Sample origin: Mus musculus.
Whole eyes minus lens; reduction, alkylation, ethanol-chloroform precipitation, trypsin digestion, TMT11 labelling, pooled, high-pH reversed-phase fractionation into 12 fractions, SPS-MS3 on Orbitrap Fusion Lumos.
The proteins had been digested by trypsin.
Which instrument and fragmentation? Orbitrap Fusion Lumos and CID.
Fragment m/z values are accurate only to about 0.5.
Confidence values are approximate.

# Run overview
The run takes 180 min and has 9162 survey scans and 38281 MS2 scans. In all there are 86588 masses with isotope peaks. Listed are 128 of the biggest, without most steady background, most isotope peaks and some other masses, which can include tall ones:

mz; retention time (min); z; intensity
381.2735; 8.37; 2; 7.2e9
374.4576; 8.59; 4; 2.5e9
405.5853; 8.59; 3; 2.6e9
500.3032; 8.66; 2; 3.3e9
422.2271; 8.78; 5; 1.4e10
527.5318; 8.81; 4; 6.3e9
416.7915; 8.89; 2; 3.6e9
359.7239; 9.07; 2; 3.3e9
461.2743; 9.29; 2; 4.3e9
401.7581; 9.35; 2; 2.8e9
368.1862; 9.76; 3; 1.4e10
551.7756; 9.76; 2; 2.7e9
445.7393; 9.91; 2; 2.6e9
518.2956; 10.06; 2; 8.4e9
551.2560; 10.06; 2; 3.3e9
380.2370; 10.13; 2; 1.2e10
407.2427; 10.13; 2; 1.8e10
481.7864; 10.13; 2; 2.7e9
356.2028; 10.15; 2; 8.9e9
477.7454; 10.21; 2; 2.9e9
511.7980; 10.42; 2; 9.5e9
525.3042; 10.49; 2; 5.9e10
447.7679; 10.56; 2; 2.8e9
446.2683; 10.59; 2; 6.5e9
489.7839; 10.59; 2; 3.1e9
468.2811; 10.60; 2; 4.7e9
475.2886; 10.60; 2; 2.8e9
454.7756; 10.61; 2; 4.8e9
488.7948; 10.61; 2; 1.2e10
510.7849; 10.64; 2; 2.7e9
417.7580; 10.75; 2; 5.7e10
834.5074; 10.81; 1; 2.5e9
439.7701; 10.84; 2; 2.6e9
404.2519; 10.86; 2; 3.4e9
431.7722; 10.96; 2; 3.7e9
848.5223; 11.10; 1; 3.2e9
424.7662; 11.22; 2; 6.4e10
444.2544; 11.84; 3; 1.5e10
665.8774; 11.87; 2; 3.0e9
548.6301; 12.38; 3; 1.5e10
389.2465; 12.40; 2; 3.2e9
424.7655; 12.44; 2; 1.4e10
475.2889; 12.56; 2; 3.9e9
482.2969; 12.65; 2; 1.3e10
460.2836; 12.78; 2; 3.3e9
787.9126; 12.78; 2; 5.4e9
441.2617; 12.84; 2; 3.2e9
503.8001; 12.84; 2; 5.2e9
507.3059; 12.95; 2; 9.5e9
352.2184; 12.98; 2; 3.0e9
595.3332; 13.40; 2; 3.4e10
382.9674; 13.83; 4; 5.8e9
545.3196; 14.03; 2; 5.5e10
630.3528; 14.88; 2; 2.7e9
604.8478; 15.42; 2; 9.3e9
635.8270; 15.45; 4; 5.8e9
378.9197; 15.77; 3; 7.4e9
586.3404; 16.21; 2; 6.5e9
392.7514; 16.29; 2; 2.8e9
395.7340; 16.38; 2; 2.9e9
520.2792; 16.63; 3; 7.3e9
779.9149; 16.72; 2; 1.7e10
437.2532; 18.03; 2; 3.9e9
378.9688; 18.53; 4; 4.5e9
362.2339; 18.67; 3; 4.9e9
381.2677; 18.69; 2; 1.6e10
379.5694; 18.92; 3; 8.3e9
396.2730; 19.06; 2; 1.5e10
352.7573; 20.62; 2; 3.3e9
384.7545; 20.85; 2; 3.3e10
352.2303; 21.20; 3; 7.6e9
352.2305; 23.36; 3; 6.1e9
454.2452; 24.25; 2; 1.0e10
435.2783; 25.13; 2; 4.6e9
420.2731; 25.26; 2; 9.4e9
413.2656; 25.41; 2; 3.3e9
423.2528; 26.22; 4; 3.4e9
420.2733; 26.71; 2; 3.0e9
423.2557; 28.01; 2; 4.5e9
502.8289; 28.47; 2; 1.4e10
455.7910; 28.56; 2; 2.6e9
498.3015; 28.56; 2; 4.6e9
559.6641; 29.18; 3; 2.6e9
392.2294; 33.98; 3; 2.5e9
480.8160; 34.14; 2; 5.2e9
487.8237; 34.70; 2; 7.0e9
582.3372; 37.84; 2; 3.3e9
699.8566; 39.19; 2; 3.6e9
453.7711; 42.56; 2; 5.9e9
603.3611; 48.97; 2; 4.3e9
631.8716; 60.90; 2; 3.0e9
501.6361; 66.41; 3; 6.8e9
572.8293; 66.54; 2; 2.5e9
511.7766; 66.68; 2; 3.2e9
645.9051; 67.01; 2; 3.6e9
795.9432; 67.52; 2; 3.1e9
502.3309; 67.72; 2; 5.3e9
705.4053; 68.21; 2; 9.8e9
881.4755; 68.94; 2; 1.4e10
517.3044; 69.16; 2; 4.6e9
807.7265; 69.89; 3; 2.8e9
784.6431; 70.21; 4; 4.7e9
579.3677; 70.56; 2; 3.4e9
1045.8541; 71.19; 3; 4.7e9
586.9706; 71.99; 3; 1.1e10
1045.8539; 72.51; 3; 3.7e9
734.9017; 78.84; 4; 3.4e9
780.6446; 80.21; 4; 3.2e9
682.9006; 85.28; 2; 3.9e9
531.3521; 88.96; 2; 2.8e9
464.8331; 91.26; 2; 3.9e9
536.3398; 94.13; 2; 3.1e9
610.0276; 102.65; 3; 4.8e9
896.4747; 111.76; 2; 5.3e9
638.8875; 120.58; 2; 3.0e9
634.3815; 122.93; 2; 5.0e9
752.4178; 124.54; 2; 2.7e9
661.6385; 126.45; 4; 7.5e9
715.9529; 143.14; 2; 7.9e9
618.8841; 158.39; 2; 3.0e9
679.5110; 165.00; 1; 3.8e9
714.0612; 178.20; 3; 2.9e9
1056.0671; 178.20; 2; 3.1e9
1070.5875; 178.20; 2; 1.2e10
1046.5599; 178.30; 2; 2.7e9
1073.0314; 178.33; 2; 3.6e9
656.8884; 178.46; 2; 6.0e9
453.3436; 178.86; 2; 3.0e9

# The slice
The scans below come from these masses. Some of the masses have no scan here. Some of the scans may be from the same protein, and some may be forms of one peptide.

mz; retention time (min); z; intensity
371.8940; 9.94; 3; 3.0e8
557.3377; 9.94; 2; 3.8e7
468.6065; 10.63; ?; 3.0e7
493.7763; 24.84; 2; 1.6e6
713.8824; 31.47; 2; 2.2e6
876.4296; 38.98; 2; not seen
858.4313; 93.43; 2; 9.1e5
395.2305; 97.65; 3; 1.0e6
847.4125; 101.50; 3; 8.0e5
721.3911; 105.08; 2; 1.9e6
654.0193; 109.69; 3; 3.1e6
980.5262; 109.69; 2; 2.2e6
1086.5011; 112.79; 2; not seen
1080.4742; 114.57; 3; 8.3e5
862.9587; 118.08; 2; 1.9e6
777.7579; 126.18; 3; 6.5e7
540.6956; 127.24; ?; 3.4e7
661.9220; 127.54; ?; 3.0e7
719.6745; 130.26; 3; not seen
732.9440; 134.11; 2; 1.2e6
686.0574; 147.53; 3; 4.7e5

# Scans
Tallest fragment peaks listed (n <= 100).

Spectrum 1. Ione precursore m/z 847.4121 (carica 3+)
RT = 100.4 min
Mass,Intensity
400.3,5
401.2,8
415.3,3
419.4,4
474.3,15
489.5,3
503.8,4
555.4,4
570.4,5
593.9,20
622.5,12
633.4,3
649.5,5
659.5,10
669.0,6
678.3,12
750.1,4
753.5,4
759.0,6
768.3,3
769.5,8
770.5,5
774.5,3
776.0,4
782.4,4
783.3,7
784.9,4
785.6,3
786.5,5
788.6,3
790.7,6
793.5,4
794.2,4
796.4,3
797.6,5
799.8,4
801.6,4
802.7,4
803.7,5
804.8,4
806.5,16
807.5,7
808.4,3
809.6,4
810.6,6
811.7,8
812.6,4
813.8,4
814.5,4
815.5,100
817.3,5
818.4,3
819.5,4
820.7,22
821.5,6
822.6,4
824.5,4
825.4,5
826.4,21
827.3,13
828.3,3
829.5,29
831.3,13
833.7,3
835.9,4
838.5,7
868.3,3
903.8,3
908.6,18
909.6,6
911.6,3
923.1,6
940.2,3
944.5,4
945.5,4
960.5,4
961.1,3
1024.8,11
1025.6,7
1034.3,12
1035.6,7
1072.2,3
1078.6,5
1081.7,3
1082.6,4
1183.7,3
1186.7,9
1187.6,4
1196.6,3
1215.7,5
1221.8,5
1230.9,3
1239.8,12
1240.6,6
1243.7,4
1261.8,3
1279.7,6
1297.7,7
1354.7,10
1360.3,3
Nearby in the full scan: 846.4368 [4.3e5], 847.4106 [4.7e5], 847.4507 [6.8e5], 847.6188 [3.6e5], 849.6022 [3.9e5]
Peak assignments: 474.3 y4, 678.3 y6 +GM(+15.99), 1186.7 y11, 593.9 y11^2+, 1243.7 y12 +G, 622.5 y12^2+, 815.5 y16^2+, 401.2 b2 +(+229.16)-GN, 555.4 b4 +PG, 753.5 b6 +PT, 911.6 b8 +GT, 1024.8 b9 +I, 1081.7 b10 +G, 1196.6 b11 +D, 1297.7 b12 +T, 1354.7 b13 +G, 1034.3 b20^2+, 793.5 b7-NH3, 806.5 y7 or y16-H2O^2+, 1025.6 b9 iso1, 1187.6 y11 iso1
Putative peptide: (+229.16)-GNPGPTGTIGDTGPP(+15.99)GLQGM(+15.99)P(+15.99)GER
Confidence: favoured, 65%
Runners-up: none of these (outside chance, 35%)
From: Collagen alpha-2(V) chain (Col5a2, Q3U962), if the peptide is right

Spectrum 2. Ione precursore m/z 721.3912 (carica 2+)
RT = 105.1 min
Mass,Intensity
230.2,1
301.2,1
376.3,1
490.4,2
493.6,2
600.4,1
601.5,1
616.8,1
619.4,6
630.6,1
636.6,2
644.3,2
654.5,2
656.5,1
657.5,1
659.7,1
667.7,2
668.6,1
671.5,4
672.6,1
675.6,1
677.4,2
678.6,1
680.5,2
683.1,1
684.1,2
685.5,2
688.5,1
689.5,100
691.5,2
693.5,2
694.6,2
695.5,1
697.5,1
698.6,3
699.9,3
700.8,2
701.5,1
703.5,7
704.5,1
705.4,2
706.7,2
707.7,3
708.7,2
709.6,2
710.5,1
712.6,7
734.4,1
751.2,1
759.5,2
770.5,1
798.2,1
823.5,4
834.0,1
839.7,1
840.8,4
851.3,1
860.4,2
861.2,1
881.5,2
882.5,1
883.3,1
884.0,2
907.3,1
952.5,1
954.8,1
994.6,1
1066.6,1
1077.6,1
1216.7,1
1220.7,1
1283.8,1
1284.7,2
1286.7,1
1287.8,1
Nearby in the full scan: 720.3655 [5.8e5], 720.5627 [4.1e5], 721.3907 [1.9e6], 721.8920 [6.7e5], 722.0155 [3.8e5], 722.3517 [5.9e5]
Peak assignments: 619.4 y3 +ENK(+229.16), 823.5 b5, 680.5 a4, 712.6 precursor-H2O^2+
Putative peptide: (+229.16)-AM(+15.99)LFDENK(+229.16)
Confidence: probable, 90%
From: Serine/threonine-protein kinase MRCK beta (Cdc42bpb, Q7TT50)

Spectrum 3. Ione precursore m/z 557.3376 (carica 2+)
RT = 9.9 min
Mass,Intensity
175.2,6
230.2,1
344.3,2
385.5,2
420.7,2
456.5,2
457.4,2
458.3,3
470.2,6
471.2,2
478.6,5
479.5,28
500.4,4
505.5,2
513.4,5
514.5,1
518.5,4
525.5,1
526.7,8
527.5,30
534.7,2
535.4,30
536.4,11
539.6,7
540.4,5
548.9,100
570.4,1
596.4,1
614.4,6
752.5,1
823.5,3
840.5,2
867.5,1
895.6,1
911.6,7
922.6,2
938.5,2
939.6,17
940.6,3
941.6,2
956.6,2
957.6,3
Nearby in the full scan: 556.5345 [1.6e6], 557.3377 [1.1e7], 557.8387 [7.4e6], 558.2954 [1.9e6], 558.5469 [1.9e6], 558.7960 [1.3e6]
Peak assignments: 175.2 y1 +R, 513.4 y5, 614.4 y6 +T, 344.3 b1 +(+229.16)-N, 500.4 b2 +R, 840.5 b6, 939.6 b7 +V, 596.4 y6-H2O, 823.5 b6-NH3, 922.6 b7-NH3, 911.6 a7, 514.5 y5 iso1, 940.6 b7 iso1
Putative peptide: (+229.16)-NRTPAAVR
Confidence: secure, 99%
From: Acidic leucine-rich nuclear phosphoprotein 32 family member B (Anp32b, Q9EST5)

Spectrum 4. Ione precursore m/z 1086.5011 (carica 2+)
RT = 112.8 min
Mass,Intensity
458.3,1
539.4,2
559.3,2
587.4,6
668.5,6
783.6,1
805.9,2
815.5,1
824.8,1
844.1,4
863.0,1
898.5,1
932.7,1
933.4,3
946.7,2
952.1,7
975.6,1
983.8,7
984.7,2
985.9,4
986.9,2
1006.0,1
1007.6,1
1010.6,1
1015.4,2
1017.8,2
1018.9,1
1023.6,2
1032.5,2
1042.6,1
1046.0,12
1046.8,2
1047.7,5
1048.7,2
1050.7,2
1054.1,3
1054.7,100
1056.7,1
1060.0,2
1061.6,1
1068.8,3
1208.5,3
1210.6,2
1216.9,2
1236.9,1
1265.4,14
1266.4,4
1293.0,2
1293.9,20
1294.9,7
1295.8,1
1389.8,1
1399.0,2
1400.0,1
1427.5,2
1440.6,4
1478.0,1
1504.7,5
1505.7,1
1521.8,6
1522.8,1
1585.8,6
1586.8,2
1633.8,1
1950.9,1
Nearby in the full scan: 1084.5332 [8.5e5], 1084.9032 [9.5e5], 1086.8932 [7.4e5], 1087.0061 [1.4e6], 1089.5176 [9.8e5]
Peak assignments: 539.4 y2 +YK(+229.16), 668.5 y3 +E, 1047.7 y6 +TYD, 1210.6 y7 +Y, 1585.8 y10 +PMM(+15.99), 587.4 b3 +(+229.16)-NNE, 1504.7 b10, 1633.8 b11 +E, 1208.5 b8-H2O, 1048.7 y6 iso1, 1505.7 b10 iso1, 1586.8 y10 iso1
Putative peptide: (+229.16)-NNEPMM(+15.99)YTYDEYK(+229.16)
Confidence: favoured, 80%
Runners-up: (+229.16)-NNEPM(+15.99)MYTYDEYK(+229.16) (outside chance, 5%)
Positional isomers that this scan does not fully resolve.
From: Collagen alpha-1(VIII) chain (Col8a1, Q00780)

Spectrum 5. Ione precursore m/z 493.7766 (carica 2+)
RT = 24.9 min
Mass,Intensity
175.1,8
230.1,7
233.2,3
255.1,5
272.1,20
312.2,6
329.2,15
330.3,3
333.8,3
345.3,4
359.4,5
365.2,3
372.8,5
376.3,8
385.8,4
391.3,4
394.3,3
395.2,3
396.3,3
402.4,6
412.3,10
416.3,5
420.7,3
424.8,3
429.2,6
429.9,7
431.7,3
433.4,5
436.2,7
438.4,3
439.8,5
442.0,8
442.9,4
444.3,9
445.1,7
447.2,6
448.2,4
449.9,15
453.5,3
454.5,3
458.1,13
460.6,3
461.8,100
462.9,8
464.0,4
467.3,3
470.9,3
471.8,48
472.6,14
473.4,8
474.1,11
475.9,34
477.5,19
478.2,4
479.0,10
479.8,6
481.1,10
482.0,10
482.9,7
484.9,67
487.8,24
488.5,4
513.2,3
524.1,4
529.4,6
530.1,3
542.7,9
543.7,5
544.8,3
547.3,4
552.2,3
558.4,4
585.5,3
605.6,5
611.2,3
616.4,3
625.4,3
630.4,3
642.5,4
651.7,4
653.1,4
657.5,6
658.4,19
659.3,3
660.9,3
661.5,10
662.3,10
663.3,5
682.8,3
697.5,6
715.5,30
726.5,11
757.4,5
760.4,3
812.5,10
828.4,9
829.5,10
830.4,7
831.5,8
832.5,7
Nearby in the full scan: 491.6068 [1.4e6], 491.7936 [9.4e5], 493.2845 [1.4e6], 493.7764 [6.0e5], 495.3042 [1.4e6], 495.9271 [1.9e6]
Peak assignments: 175.1 y1 +R, 345.3 y3 +GL, 458.1 y4 +P(+15.99), 416.3 b2 +(+229.16)-EG, 529.4 b3 +P(+15.99), 642.5 b4 +P(+15.99), 812.5 b6 +GL, 484.9 precursor-H2O^2+
Putative peptide: (+229.16)-EGP(+15.99)P(+15.99)GLR
Confidence: outside chance, 35%
Runners-up: none of these (favoured, 65%)
From: Collagen alpha-2(V) chain (Col5a2, Q3U962), if the peptide is right

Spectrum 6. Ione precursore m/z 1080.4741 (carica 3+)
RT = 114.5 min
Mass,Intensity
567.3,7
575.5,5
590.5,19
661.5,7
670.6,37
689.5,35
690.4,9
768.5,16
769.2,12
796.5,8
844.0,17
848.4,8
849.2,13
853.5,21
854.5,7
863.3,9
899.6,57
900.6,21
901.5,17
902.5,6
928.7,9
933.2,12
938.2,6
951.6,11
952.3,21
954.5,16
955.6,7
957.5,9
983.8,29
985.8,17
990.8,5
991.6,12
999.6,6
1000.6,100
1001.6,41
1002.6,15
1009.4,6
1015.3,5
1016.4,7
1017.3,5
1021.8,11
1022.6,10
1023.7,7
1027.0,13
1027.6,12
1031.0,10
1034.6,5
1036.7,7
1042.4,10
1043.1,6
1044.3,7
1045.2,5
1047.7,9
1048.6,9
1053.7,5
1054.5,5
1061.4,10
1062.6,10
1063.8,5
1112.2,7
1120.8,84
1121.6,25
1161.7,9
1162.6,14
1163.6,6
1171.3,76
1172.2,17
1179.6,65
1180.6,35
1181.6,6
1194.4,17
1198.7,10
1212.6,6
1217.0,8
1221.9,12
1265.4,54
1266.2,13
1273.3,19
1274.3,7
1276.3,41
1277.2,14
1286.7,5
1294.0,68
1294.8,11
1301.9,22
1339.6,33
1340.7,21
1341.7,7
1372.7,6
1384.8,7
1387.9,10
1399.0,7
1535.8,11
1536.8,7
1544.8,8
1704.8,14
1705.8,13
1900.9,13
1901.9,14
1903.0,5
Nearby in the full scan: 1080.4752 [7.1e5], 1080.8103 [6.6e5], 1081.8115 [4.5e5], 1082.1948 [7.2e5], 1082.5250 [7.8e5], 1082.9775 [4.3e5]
Peak assignments: 567.3 y5, 796.5 y8 +GGD, 853.5 y9 +G, 954.5 y10 +T, 1179.6 y12 +PQ, 590.5 y12^2+, 1339.6 y13 +C(+57.02), 670.6 y13^2+, 1535.8 y15 +PV, 848.4 y16^2+ +C(+57.02), 928.7 y17^2+ +C(+57.02), 1021.8 y19^2+ +GE, 1120.8 y21^2+ +PT, 1171.3 y22^2+ +T, 1276.3 y24^2+ +PI, 575.5 b3 +(+229.16)-NC(+57.02)A, 689.5 b4 +N, 899.6 b6 +PI, 1000.6 b7 +T, 1198.7 b9 +PT, 1384.8 b11 +GE, 1544.8 b12 +C(+57.02), 1704.8 b13 +C(+57.02), 1900.9 b15 +PV, 1031.0 b16^2+ +C(+57.02), 1194.4 b19^2+ +PQT, 1387.9 b24^2+, 768.5 y15^2+ or b5-H2O, 690.4 b4 iso1, 854.5 y9 iso1, 900.6 b6 iso1, 955.6 y10 iso1, 1001.6 b7 iso1, 1180.6 y12 iso1, 1340.7 y13 iso1, 1536.8 y15 iso1, 1705.8 b13 iso1, 1901.9 b15 iso1
Putative peptide: (+229.16)-NC(+57.02)ANPITPTGEC(+57.02)C(+57.02)PVC(+57.02)PQTGGGDTSFGR
Confidence: secure, 99%
From: Collagen alpha-2(V) chain (Col5a2, Q3U962)

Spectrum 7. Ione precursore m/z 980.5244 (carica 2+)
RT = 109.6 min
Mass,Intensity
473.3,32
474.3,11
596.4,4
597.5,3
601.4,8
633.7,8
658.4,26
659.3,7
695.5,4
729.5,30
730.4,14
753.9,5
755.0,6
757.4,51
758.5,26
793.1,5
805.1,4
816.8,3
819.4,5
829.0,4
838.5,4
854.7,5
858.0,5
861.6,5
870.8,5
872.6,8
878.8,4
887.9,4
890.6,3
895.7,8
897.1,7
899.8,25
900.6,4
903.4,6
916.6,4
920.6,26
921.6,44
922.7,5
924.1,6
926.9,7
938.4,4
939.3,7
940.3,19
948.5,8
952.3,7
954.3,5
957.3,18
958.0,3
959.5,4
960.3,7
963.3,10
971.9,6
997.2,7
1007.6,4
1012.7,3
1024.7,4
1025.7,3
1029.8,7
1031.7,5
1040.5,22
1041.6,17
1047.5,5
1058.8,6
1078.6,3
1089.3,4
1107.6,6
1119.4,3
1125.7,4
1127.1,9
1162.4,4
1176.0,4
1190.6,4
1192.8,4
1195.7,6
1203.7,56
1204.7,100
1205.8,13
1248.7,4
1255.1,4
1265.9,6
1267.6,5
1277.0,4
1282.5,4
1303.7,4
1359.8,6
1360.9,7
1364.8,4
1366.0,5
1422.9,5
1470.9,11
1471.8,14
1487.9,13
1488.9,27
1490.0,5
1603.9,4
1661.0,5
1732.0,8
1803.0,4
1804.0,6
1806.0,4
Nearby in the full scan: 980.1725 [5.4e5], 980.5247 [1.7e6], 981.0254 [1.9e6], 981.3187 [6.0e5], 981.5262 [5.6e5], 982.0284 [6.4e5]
Peak assignments: 596.4 y6, 695.5 y7 +V, 920.6 y10 +PGA, 1203.7 y13 +PGE, 1359.8 y15 +GV, 1487.9 y16 +Q, 473.3 b3 +(+229.16)-AGD, 601.4 b4 +Q, 658.4 b5 +G, 757.4 b6 +V, 1040.5 b9 +PGE, 1364.8 b13, 1031.7 y11-H2O, 1470.9 y16-NH3, 1248.7 b12-NH3, 729.5 a6, 1603.9 a16, 1661.0 a17, 474.3 b3 iso1, 659.3 b5 iso1, 758.5 b6 iso1, 1041.6 b9 iso1
Putative peptide: (+229.16)-AGDQGVPGEPGAVGPLGPR
Confidence: probable, 90%
From: Collagen alpha-2(V) chain (Col5a2, Q3U962)

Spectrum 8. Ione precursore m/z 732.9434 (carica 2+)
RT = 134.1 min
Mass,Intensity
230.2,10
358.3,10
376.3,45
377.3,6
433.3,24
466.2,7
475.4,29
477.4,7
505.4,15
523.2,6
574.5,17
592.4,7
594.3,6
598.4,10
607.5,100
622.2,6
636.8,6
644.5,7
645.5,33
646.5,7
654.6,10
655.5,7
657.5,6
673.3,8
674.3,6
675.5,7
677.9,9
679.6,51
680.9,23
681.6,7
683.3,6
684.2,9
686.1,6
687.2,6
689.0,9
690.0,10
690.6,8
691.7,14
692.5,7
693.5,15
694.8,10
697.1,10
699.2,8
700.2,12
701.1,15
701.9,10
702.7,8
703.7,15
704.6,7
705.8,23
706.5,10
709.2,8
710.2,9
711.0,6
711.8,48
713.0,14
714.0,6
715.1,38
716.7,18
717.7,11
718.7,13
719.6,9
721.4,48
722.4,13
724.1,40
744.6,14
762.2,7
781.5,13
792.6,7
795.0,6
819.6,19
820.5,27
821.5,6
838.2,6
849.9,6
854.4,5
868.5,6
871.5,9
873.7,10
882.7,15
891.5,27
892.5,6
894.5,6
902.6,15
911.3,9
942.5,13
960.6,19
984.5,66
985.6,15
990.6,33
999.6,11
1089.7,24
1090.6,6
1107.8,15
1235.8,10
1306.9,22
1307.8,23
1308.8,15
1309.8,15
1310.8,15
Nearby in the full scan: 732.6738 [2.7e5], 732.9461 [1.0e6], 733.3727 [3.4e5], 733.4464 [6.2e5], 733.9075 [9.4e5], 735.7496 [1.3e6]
Peak assignments: 376.3 y1 +K(+229.16), 475.4 y2 +V, 574.5 y3 +V, 645.5 y4 +A, 744.6 y5 +V, 873.7 y6 +E, 960.6 y7 +S, 1107.8 y8 +F, 358.3 b2 +(+229.16)-GA, 505.4 b3 +F, 592.4 b4 +S, 721.4 b5 +E, 820.5 b6 +V, 891.5 b7 +A, 990.6 b8 +V, 1089.7 b9 +V, 477.4 a3, 724.1 precursor-H2O^2+, 377.3 y1 iso1, 646.5 y4 iso1, 722.4 b5 iso1, 821.5 b6 iso1, 892.5 b7 iso1
Putative peptide: (+229.16)-GAFSEVAVVK(+229.16)
Confidence: secure, 99%
From: Myotonin-protein kinase (Dmpk, P54265)

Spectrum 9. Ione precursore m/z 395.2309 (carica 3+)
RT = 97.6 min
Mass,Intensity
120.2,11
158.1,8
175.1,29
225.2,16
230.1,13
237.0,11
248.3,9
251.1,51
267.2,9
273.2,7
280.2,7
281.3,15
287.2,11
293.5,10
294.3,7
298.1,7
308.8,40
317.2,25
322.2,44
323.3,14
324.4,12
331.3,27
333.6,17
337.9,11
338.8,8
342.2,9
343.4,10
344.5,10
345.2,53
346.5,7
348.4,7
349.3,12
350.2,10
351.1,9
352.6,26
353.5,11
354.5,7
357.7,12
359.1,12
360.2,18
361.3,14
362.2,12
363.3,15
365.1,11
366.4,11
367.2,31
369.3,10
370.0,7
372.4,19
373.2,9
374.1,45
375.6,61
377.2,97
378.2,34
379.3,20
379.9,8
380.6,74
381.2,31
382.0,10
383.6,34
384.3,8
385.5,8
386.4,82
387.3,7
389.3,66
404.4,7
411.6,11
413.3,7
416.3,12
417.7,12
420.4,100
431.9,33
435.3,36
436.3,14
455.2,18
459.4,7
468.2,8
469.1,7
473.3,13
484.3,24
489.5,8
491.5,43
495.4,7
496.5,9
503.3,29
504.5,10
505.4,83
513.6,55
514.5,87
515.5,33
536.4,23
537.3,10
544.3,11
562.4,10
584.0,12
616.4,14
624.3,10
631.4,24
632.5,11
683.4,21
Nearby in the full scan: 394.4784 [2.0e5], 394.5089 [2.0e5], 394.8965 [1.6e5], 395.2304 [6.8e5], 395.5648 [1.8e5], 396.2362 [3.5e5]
Peak assignments: 175.1 y1 +R, 322.2 y2 +F, 435.3 y3 +I, 536.4 y4 +T, 683.4 y5 +F, 342.2 y5^2+, 420.4 y6^2+ +R, 345.2 b1 +(+229.16)-D, 251.1 b2^2+ +R, 375.6 b4^2+ +FT, 431.9 b5^2+ +I, 505.4 b6^2+ +F, 158.1 y1-NH3, 317.2 a1, 389.3 precursor-H2O^3+, 120.2 F immonium, 436.3 y3 iso1, 537.3 y4 iso1
Putative peptide: (+229.16)-DRFTIFR
Confidence: secure, 98%
From: Immunoglobulin heavy variable 11-1 (Ighv11-1, A0A075B5R6)

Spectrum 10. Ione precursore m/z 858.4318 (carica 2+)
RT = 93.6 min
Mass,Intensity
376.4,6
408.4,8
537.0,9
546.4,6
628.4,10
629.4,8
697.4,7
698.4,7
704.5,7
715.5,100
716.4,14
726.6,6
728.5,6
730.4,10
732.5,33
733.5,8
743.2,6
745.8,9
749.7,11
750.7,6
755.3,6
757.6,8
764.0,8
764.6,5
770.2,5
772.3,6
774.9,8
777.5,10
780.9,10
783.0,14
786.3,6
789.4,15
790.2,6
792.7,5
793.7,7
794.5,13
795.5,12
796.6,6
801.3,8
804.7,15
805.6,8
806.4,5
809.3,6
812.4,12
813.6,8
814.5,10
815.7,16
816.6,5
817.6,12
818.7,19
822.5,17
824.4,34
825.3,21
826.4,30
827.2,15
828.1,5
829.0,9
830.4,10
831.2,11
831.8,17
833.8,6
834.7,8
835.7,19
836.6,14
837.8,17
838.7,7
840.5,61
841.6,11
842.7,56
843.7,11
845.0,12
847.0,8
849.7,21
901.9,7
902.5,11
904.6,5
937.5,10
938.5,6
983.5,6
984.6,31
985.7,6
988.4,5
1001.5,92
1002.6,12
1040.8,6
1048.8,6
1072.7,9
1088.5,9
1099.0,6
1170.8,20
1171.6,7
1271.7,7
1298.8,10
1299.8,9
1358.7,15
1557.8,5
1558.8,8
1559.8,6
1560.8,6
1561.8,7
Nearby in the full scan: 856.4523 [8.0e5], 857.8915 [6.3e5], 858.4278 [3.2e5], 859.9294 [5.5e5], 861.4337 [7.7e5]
Peak assignments: 628.4 y5, 715.5 y6 +S, 830.4 y7 +D, 984.6 y9 +GP, 1170.8 y11 +GE, 1271.7 y12 +T, 1358.7 y13 +S, 546.4 b3 +(+229.16)-QST, 732.5 b5 +GE, 789.4 b6 +G, 1001.5 b8 +PD, 1088.5 b9 +S, 1298.8 b11 +PL, 697.4 y6-H2O, 983.5 b8-H2O, 704.5 a5, 849.7 precursor-H2O^2+, 716.4 y6 iso1, 733.5 b5 iso1, 790.2 b6 iso1, 985.7 y9 iso1, 1002.6 b8 iso1, 1171.6 y11 iso1, 1299.8 b11 iso1
Putative peptide: (+229.16)-QSTGEGPDSPLWGR
Confidence: secure, 99%
From: Serpin peptidase inhibitor, clade E (nexin, plasminogen activator inhibitor type 1), member 3 (Serpine3, E9Q6A2)

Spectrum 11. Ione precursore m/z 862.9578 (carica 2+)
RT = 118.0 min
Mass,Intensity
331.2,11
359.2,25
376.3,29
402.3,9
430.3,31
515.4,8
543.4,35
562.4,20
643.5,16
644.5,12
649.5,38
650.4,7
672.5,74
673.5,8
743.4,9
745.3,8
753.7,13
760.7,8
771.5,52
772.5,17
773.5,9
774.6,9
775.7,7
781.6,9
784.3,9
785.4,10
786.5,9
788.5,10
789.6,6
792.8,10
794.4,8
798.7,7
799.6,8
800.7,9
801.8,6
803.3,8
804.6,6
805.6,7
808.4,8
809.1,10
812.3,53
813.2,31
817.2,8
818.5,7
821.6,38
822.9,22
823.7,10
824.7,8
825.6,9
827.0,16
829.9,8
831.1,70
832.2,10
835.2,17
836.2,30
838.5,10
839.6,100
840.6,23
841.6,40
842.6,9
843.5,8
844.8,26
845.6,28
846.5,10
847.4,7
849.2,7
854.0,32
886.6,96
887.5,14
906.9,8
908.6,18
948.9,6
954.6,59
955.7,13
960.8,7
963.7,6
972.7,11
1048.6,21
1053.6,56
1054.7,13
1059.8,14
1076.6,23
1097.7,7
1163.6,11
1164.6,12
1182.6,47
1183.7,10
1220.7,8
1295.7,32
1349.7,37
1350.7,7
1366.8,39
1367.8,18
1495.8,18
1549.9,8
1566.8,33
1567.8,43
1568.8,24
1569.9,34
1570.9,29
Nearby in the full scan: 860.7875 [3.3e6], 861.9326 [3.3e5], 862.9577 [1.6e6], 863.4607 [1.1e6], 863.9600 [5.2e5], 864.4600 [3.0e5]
Peak assignments: 376.3 y1 +K(+229.16), 562.4 y3 +GE, 649.5 y4 +S, 839.6 y5 +W(+3.99), 954.6 y6 +D, 1053.6 y7 +V, 1182.6 y8 +E, 1295.7 y9 +L, 1366.8 y10 +A, 359.2 b1 +(+229.16)-E, 430.3 b2 +A, 543.4 b3 +L, 672.5 b4 +E, 771.5 b5 +V, 886.6 b6 +D, 1076.6 b7 +W(+3.99), 1163.6 b8 +S, 1220.7 b9 +G, 1349.7 b10 +E, 1164.6 y8-H2O, 331.2 a1, 402.3 a2, 515.4 a3, 1048.6 a7, 854.0 precursor-H2O^2+, 650.4 y4 iso1, 673.5 b4 iso1, 772.5 b5 iso1, 840.6 y5 iso1, 887.5 b6 iso1, 955.7 y6 iso1, 1054.7 y7 iso1, 1183.7 y8 iso1, 1350.7 b10 iso1, 1367.8 y10 iso1
Putative peptide: (+229.16)-EALEVDW(+3.99)SGEK(+229.16)
Confidence: probable, 90%
From: SUMO-activating enzyme subunit 1 (Sae1, Q9R1T2)

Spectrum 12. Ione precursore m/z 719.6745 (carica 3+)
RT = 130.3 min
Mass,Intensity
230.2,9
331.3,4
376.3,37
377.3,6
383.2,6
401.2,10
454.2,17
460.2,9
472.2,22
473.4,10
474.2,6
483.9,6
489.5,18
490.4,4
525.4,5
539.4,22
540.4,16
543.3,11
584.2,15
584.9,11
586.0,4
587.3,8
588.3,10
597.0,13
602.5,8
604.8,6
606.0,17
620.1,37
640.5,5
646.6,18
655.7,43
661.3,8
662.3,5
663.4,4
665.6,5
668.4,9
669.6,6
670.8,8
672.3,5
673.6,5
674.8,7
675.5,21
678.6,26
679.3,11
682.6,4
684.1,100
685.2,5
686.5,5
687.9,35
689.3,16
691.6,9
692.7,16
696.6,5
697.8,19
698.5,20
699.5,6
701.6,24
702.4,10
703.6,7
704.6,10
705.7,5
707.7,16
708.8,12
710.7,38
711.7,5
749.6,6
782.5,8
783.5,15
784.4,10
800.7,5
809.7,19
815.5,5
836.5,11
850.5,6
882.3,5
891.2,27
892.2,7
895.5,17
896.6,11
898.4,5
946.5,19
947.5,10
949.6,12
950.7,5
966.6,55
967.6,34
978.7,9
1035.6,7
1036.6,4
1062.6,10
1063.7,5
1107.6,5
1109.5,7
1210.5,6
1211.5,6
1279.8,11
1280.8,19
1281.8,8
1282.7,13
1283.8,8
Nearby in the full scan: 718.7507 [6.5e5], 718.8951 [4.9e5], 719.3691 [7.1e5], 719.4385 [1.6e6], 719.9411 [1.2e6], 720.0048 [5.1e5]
Peak assignments: 376.3 y1 +K(+229.16), 539.4 y2 +Y, 668.4 y3 +E, 783.5 y4 +D, 587.3 b3 +(+229.16)-NNE, 815.5 b5 +PM, 1109.5 b7 +MY, 891.2 b12^2+, 597.0 b8-H2O^2+ or y7-H2O^2+, 606.0 y7^2+ or b8^2+, 946.5 y5 or b6, 377.3 y1 iso1
Putative peptide: (+229.16)-NNEPMMYTYDEYK(+229.16) with an M+1 precursor
Confidence: favoured, 75%
Runners-up: (+229.16)-N(+0.98)NEPMMYTYDEYK(+229.16) (outside chance, 15%); (+229.16)-NN(+0.98)EPMMYTYDEYK(+229.16) (outside chance, 10%)
The extra dalton could be deamidation or an isotope peak.
From: Collagen alpha-1(VIII) chain (Col8a1, Q00780)

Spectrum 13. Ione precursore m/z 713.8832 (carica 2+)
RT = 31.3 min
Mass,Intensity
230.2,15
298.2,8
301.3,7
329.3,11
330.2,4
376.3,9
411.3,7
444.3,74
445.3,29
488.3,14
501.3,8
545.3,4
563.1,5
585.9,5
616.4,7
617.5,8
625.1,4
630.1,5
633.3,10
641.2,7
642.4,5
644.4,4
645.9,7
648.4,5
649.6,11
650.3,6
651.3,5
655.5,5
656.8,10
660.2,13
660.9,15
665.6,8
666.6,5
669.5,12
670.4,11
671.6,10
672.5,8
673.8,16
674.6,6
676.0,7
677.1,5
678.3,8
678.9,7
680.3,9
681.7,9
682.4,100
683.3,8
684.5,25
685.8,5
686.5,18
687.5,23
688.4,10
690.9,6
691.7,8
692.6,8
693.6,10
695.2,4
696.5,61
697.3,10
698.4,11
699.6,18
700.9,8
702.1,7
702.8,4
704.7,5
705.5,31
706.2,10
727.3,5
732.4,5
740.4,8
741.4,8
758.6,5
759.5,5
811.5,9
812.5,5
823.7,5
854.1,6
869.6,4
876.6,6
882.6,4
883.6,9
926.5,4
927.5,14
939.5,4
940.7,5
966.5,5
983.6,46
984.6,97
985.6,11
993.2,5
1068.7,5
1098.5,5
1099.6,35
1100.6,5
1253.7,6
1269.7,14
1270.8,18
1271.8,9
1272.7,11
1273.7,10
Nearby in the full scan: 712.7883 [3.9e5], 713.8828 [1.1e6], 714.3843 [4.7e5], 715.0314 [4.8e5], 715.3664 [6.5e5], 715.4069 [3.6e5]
Peak assignments: 488.3 y5, 545.3 y6 +G, 616.4 y7 +A, 687.5 y8 +A, 926.5 y11 +PAA, 983.6 y12 +G, 1098.5 y13 +D, 329.3 b1 +(+229.16)-V, 444.3 b2 +D, 501.3 b3 +G, 669.5 b5 +PA, 740.4 b6 +A, 811.5 b7 +A, 882.6 b8 +A, 939.5 b9 +G, 966.5 y12-NH3, 301.3 a1, 445.3 b2 iso1, 688.4 y8 iso1
Putative peptide: (+229.16)-VDGPAAAAGQGGAR
Confidence: secure, 99%
From: Leucine-rich repeat and immunoglobulin-like domain-containing nogo receptor-interacting protein 3 (Lingo3, Q6GQU6)

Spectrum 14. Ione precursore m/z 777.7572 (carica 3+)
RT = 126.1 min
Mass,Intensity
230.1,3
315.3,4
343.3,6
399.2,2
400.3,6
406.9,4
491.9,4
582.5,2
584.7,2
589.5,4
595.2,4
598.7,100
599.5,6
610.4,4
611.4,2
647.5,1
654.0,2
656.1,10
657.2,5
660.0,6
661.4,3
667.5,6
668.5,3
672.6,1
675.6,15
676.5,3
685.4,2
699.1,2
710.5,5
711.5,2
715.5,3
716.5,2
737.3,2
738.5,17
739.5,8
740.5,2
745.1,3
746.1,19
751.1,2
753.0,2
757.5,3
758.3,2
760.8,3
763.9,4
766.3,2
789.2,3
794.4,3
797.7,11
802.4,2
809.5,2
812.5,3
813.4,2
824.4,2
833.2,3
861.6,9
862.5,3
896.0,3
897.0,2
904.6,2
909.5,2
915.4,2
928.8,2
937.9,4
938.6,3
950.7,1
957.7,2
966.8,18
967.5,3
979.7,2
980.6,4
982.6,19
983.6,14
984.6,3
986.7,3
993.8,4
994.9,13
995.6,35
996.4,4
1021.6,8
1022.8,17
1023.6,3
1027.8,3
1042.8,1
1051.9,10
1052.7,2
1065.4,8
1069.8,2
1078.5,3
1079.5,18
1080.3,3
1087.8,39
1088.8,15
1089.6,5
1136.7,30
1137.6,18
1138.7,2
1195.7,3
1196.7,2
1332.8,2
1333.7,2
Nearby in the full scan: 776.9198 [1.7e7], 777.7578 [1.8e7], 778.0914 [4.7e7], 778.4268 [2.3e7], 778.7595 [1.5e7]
Peak assignments: 715.5 y7, 812.5 y8 +P, 982.6 y10 +P(+15.99)G, 1195.7 y12 +GR, 598.7 y12^2+, 656.1 y13^2+ +D, 797.7 y16^2+ +PGE, 833.2 y17^2+ +A, 861.6 y18^2+ +G, 966.8 y20^2+ +PL, 994.9 y21^2+ +G, 343.3 b1 +(+229.16)-L, 400.3 b2 +G, 610.4 b4 +PL, 667.5 b5 +G, 738.5 b6 +A, 1021.6 b9 +PGE, 1136.7 b10 +D, 675.6 b12^2+ +GR, 1022.8 b20^2+, 1079.5 b21^2+ +I, 315.3 a1, 710.5 a6, 668.5 b5 iso1, 716.5 y7 iso1, 739.5 b6 iso1, 813.4 y8 iso1, 983.6 y10 iso1, 1137.6 b10 iso1, 1196.7 y12 iso1
Putative peptide: (+229.16)-LGPLGAPGEDGRP(+15.99)GPP(+15.99)GSIGIR
Confidence: favoured, 70%
Runners-up: none of these (outside chance, 30%)
From: Collagen alpha-2(V) chain (Col5a2, Q3U962), if the peptide is right

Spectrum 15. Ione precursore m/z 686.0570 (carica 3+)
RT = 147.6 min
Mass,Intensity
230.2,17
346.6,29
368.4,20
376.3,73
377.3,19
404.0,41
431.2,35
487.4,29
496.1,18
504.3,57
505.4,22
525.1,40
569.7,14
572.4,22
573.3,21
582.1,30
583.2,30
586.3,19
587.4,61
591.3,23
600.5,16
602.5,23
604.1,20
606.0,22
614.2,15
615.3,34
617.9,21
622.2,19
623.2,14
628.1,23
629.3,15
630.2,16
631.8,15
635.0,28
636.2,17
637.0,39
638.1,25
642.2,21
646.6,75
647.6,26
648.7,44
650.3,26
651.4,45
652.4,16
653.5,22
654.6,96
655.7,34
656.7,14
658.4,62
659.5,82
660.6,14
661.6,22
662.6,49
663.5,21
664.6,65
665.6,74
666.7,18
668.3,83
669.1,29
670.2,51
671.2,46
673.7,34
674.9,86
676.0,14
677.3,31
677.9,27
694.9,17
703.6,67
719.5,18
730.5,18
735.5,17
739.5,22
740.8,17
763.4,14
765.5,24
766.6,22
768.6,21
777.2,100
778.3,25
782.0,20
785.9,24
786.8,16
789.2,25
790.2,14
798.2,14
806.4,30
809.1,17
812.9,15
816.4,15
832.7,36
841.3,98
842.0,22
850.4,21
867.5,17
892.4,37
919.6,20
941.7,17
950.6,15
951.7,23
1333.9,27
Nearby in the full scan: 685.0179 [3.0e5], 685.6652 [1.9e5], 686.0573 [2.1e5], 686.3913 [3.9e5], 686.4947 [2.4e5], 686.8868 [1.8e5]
Peak assignments: 376.3 y1 +K(+229.16), 504.3 y2 +Q, 651.4 y3 +F, 765.5 y4 +N, 569.7 y7^2+ +EDQ, 661.6 y9^2+ +AL, 789.2 y12^2+ +AIA, 664.6 b4, 735.5 b5 +A, 368.4 b5^2+, 806.4 b6 +A, 404.0 b6^2+, 919.6 b7 +L, 525.1 b8^2+ +E, 646.6 b10^2+ +DQ, 703.6 b11^2+ +N, 777.2 b12^2+ +F, 841.3 b13^2+ +Q, 377.3 y1 iso1, 505.4 y2 iso1, 652.4 y3 iso1
Putative peptide: (+229.16)-HLAIAALEDQNFQK(+229.16)
Confidence: secure, 99%
From: Leucine-rich repeat and immunoglobulin-like domain-containing nogo receptor-interacting protein 3 (Lingo3, Q6GQU6)

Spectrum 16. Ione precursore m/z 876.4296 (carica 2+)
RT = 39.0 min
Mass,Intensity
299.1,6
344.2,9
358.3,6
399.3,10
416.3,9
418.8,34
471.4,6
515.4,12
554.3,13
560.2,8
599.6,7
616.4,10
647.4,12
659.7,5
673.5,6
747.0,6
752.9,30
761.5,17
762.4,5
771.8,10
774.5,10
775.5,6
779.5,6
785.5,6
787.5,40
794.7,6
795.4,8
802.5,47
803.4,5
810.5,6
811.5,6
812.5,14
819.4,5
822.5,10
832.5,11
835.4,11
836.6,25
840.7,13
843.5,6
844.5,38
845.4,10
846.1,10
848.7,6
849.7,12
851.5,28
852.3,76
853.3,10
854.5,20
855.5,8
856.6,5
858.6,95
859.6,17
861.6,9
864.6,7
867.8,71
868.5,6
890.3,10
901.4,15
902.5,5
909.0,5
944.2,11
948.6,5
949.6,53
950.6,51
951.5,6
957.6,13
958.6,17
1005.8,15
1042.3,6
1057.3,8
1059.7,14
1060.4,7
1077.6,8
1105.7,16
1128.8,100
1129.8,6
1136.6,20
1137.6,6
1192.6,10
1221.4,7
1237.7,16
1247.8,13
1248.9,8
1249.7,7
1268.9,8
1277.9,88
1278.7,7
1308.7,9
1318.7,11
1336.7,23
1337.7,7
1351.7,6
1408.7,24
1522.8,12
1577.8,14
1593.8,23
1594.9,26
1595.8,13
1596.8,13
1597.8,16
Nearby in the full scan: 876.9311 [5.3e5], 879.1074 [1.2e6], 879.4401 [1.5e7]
Peak assignments: 416.3 y4, 647.4 y7 +SGS, 851.5 y9 +GF, 950.6 y10 +V, 1136.6 y12 +GE, 1237.7 y13 +T, 1351.7 y14 +N, 1408.7 y15 +G, 344.2 b1 +(+229.16)-N, 515.4 b3 +GN, 616.4 b4 +T, 673.5 b5 +G, 802.5 b6 +E, 901.4 b7 +V, 958.6 b8 +G, 1105.7 b9 +F, 1192.6 b10 +S, 1249.7 b11 +G, 1336.7 b12 +S, 1577.8 b15 +P(+15.99)GA, 399.3 y4-NH3, 785.5 b6-NH3, 1318.7 b12-H2O, 774.5 a6, 1077.6 a9, 1308.7 a12, 867.8 precursor-H2O^2+, 803.4 b6 iso1, 902.5 b7 iso1, 951.5 y10 iso1, 1137.6 y12 iso1, 1337.7 b12 iso1
Putative peptide: (+229.16)-NGNTGEVGFSGSP(+15.99)GAR
Confidence: favoured, 70%
Runners-up: none of these (outside chance, 30%)
From: Collagen alpha-2(V) chain (Col5a2, Q3U962), if the peptide is right

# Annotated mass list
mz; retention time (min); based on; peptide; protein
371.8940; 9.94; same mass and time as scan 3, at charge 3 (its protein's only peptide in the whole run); (+229.16)-NRTPAAVR; Anp32b (rests on one peptide)
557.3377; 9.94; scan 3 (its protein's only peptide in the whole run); (+229.16)-NRTPAAVR; Anp32b (rests on one peptide)
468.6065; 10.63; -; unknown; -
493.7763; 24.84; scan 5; (+229.16)-EGP(+15.99)P(+15.99)GLR (only a guess); Col5a2, if the peptide is right
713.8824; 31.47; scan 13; (+229.16)-VDGPAAAAGQGGAR; Lingo3
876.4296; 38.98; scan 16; (+229.16)-NGNTGEVGFSGSP(+15.99)GAR (uncertain); Col5a2, if the peptide is right
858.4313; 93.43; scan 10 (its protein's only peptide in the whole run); (+229.16)-QSTGEGPDSPLWGR; Serpine3 (rests on one peptide)
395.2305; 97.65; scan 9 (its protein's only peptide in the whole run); (+229.16)-DRFTIFR; Ighv11-1 (rests on one peptide)
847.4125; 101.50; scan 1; (+229.16)-GNPGPTGTIGDTGPP(+15.99)GLQGM(+15.99)P(+15.99)GER (uncertain); Col5a2, if the peptide is right
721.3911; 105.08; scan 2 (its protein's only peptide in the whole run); (+229.16)-AM(+15.99)LFDENK(+229.16); Cdc42bpb (rests on one peptide)
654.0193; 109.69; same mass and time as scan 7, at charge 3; (+229.16)-AGDQGVPGEPGAVGPLGPR; Col5a2
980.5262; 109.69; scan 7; (+229.16)-AGDQGVPGEPGAVGPLGPR; Col5a2
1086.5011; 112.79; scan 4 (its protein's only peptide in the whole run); (+229.16)-NNEPMM(+15.99)YTYDEYK(+229.16) (site uncertain); Col8a1 (rests on one peptide)
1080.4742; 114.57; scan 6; (+229.16)-NC(+57.02)ANPITPTGEC(+57.02)C(+57.02)PVC(+57.02)PQTGGGDTSFGR; Col5a2
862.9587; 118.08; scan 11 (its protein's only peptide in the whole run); (+229.16)-EALEVDW(+3.99)SGEK(+229.16); Sae1 (rests on one peptide)
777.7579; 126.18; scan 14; (+229.16)-LGPLGAPGEDGRP(+15.99)GPP(+15.99)GSIGIR (uncertain); Col5a2, if the peptide is right
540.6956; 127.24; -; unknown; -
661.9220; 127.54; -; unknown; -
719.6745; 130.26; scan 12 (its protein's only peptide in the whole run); (+229.16)-NNEPMMYTYDEYK(+229.16) with an M+1 precursor (uncertain); Col8a1 (rests on one peptide)
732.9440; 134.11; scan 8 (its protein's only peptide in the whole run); (+229.16)-GAFSEVAVVK(+229.16); Dmpk (rests on one peptide)
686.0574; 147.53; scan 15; (+229.16)-HLAIAALEDQNFQK(+229.16); Lingo3

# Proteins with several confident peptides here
- Scans 6 and 7: 2 peptides of Collagen alpha-2(V) chain (Col5a2, Q3U962). These scans cover residues 80-107 and 690-708 of its 1497 residues. Scans 1, 5, 14 and 16 may belong here too.
- Scans 13 and 15: 2 peptides of Leucine-rich repeat and immunoglobulin-like domain-containing nogo receptor-interacting protein 3 (Lingo3, Q6GQU6). These scans cover residues 206-219 and 569-582 of its 589 residues.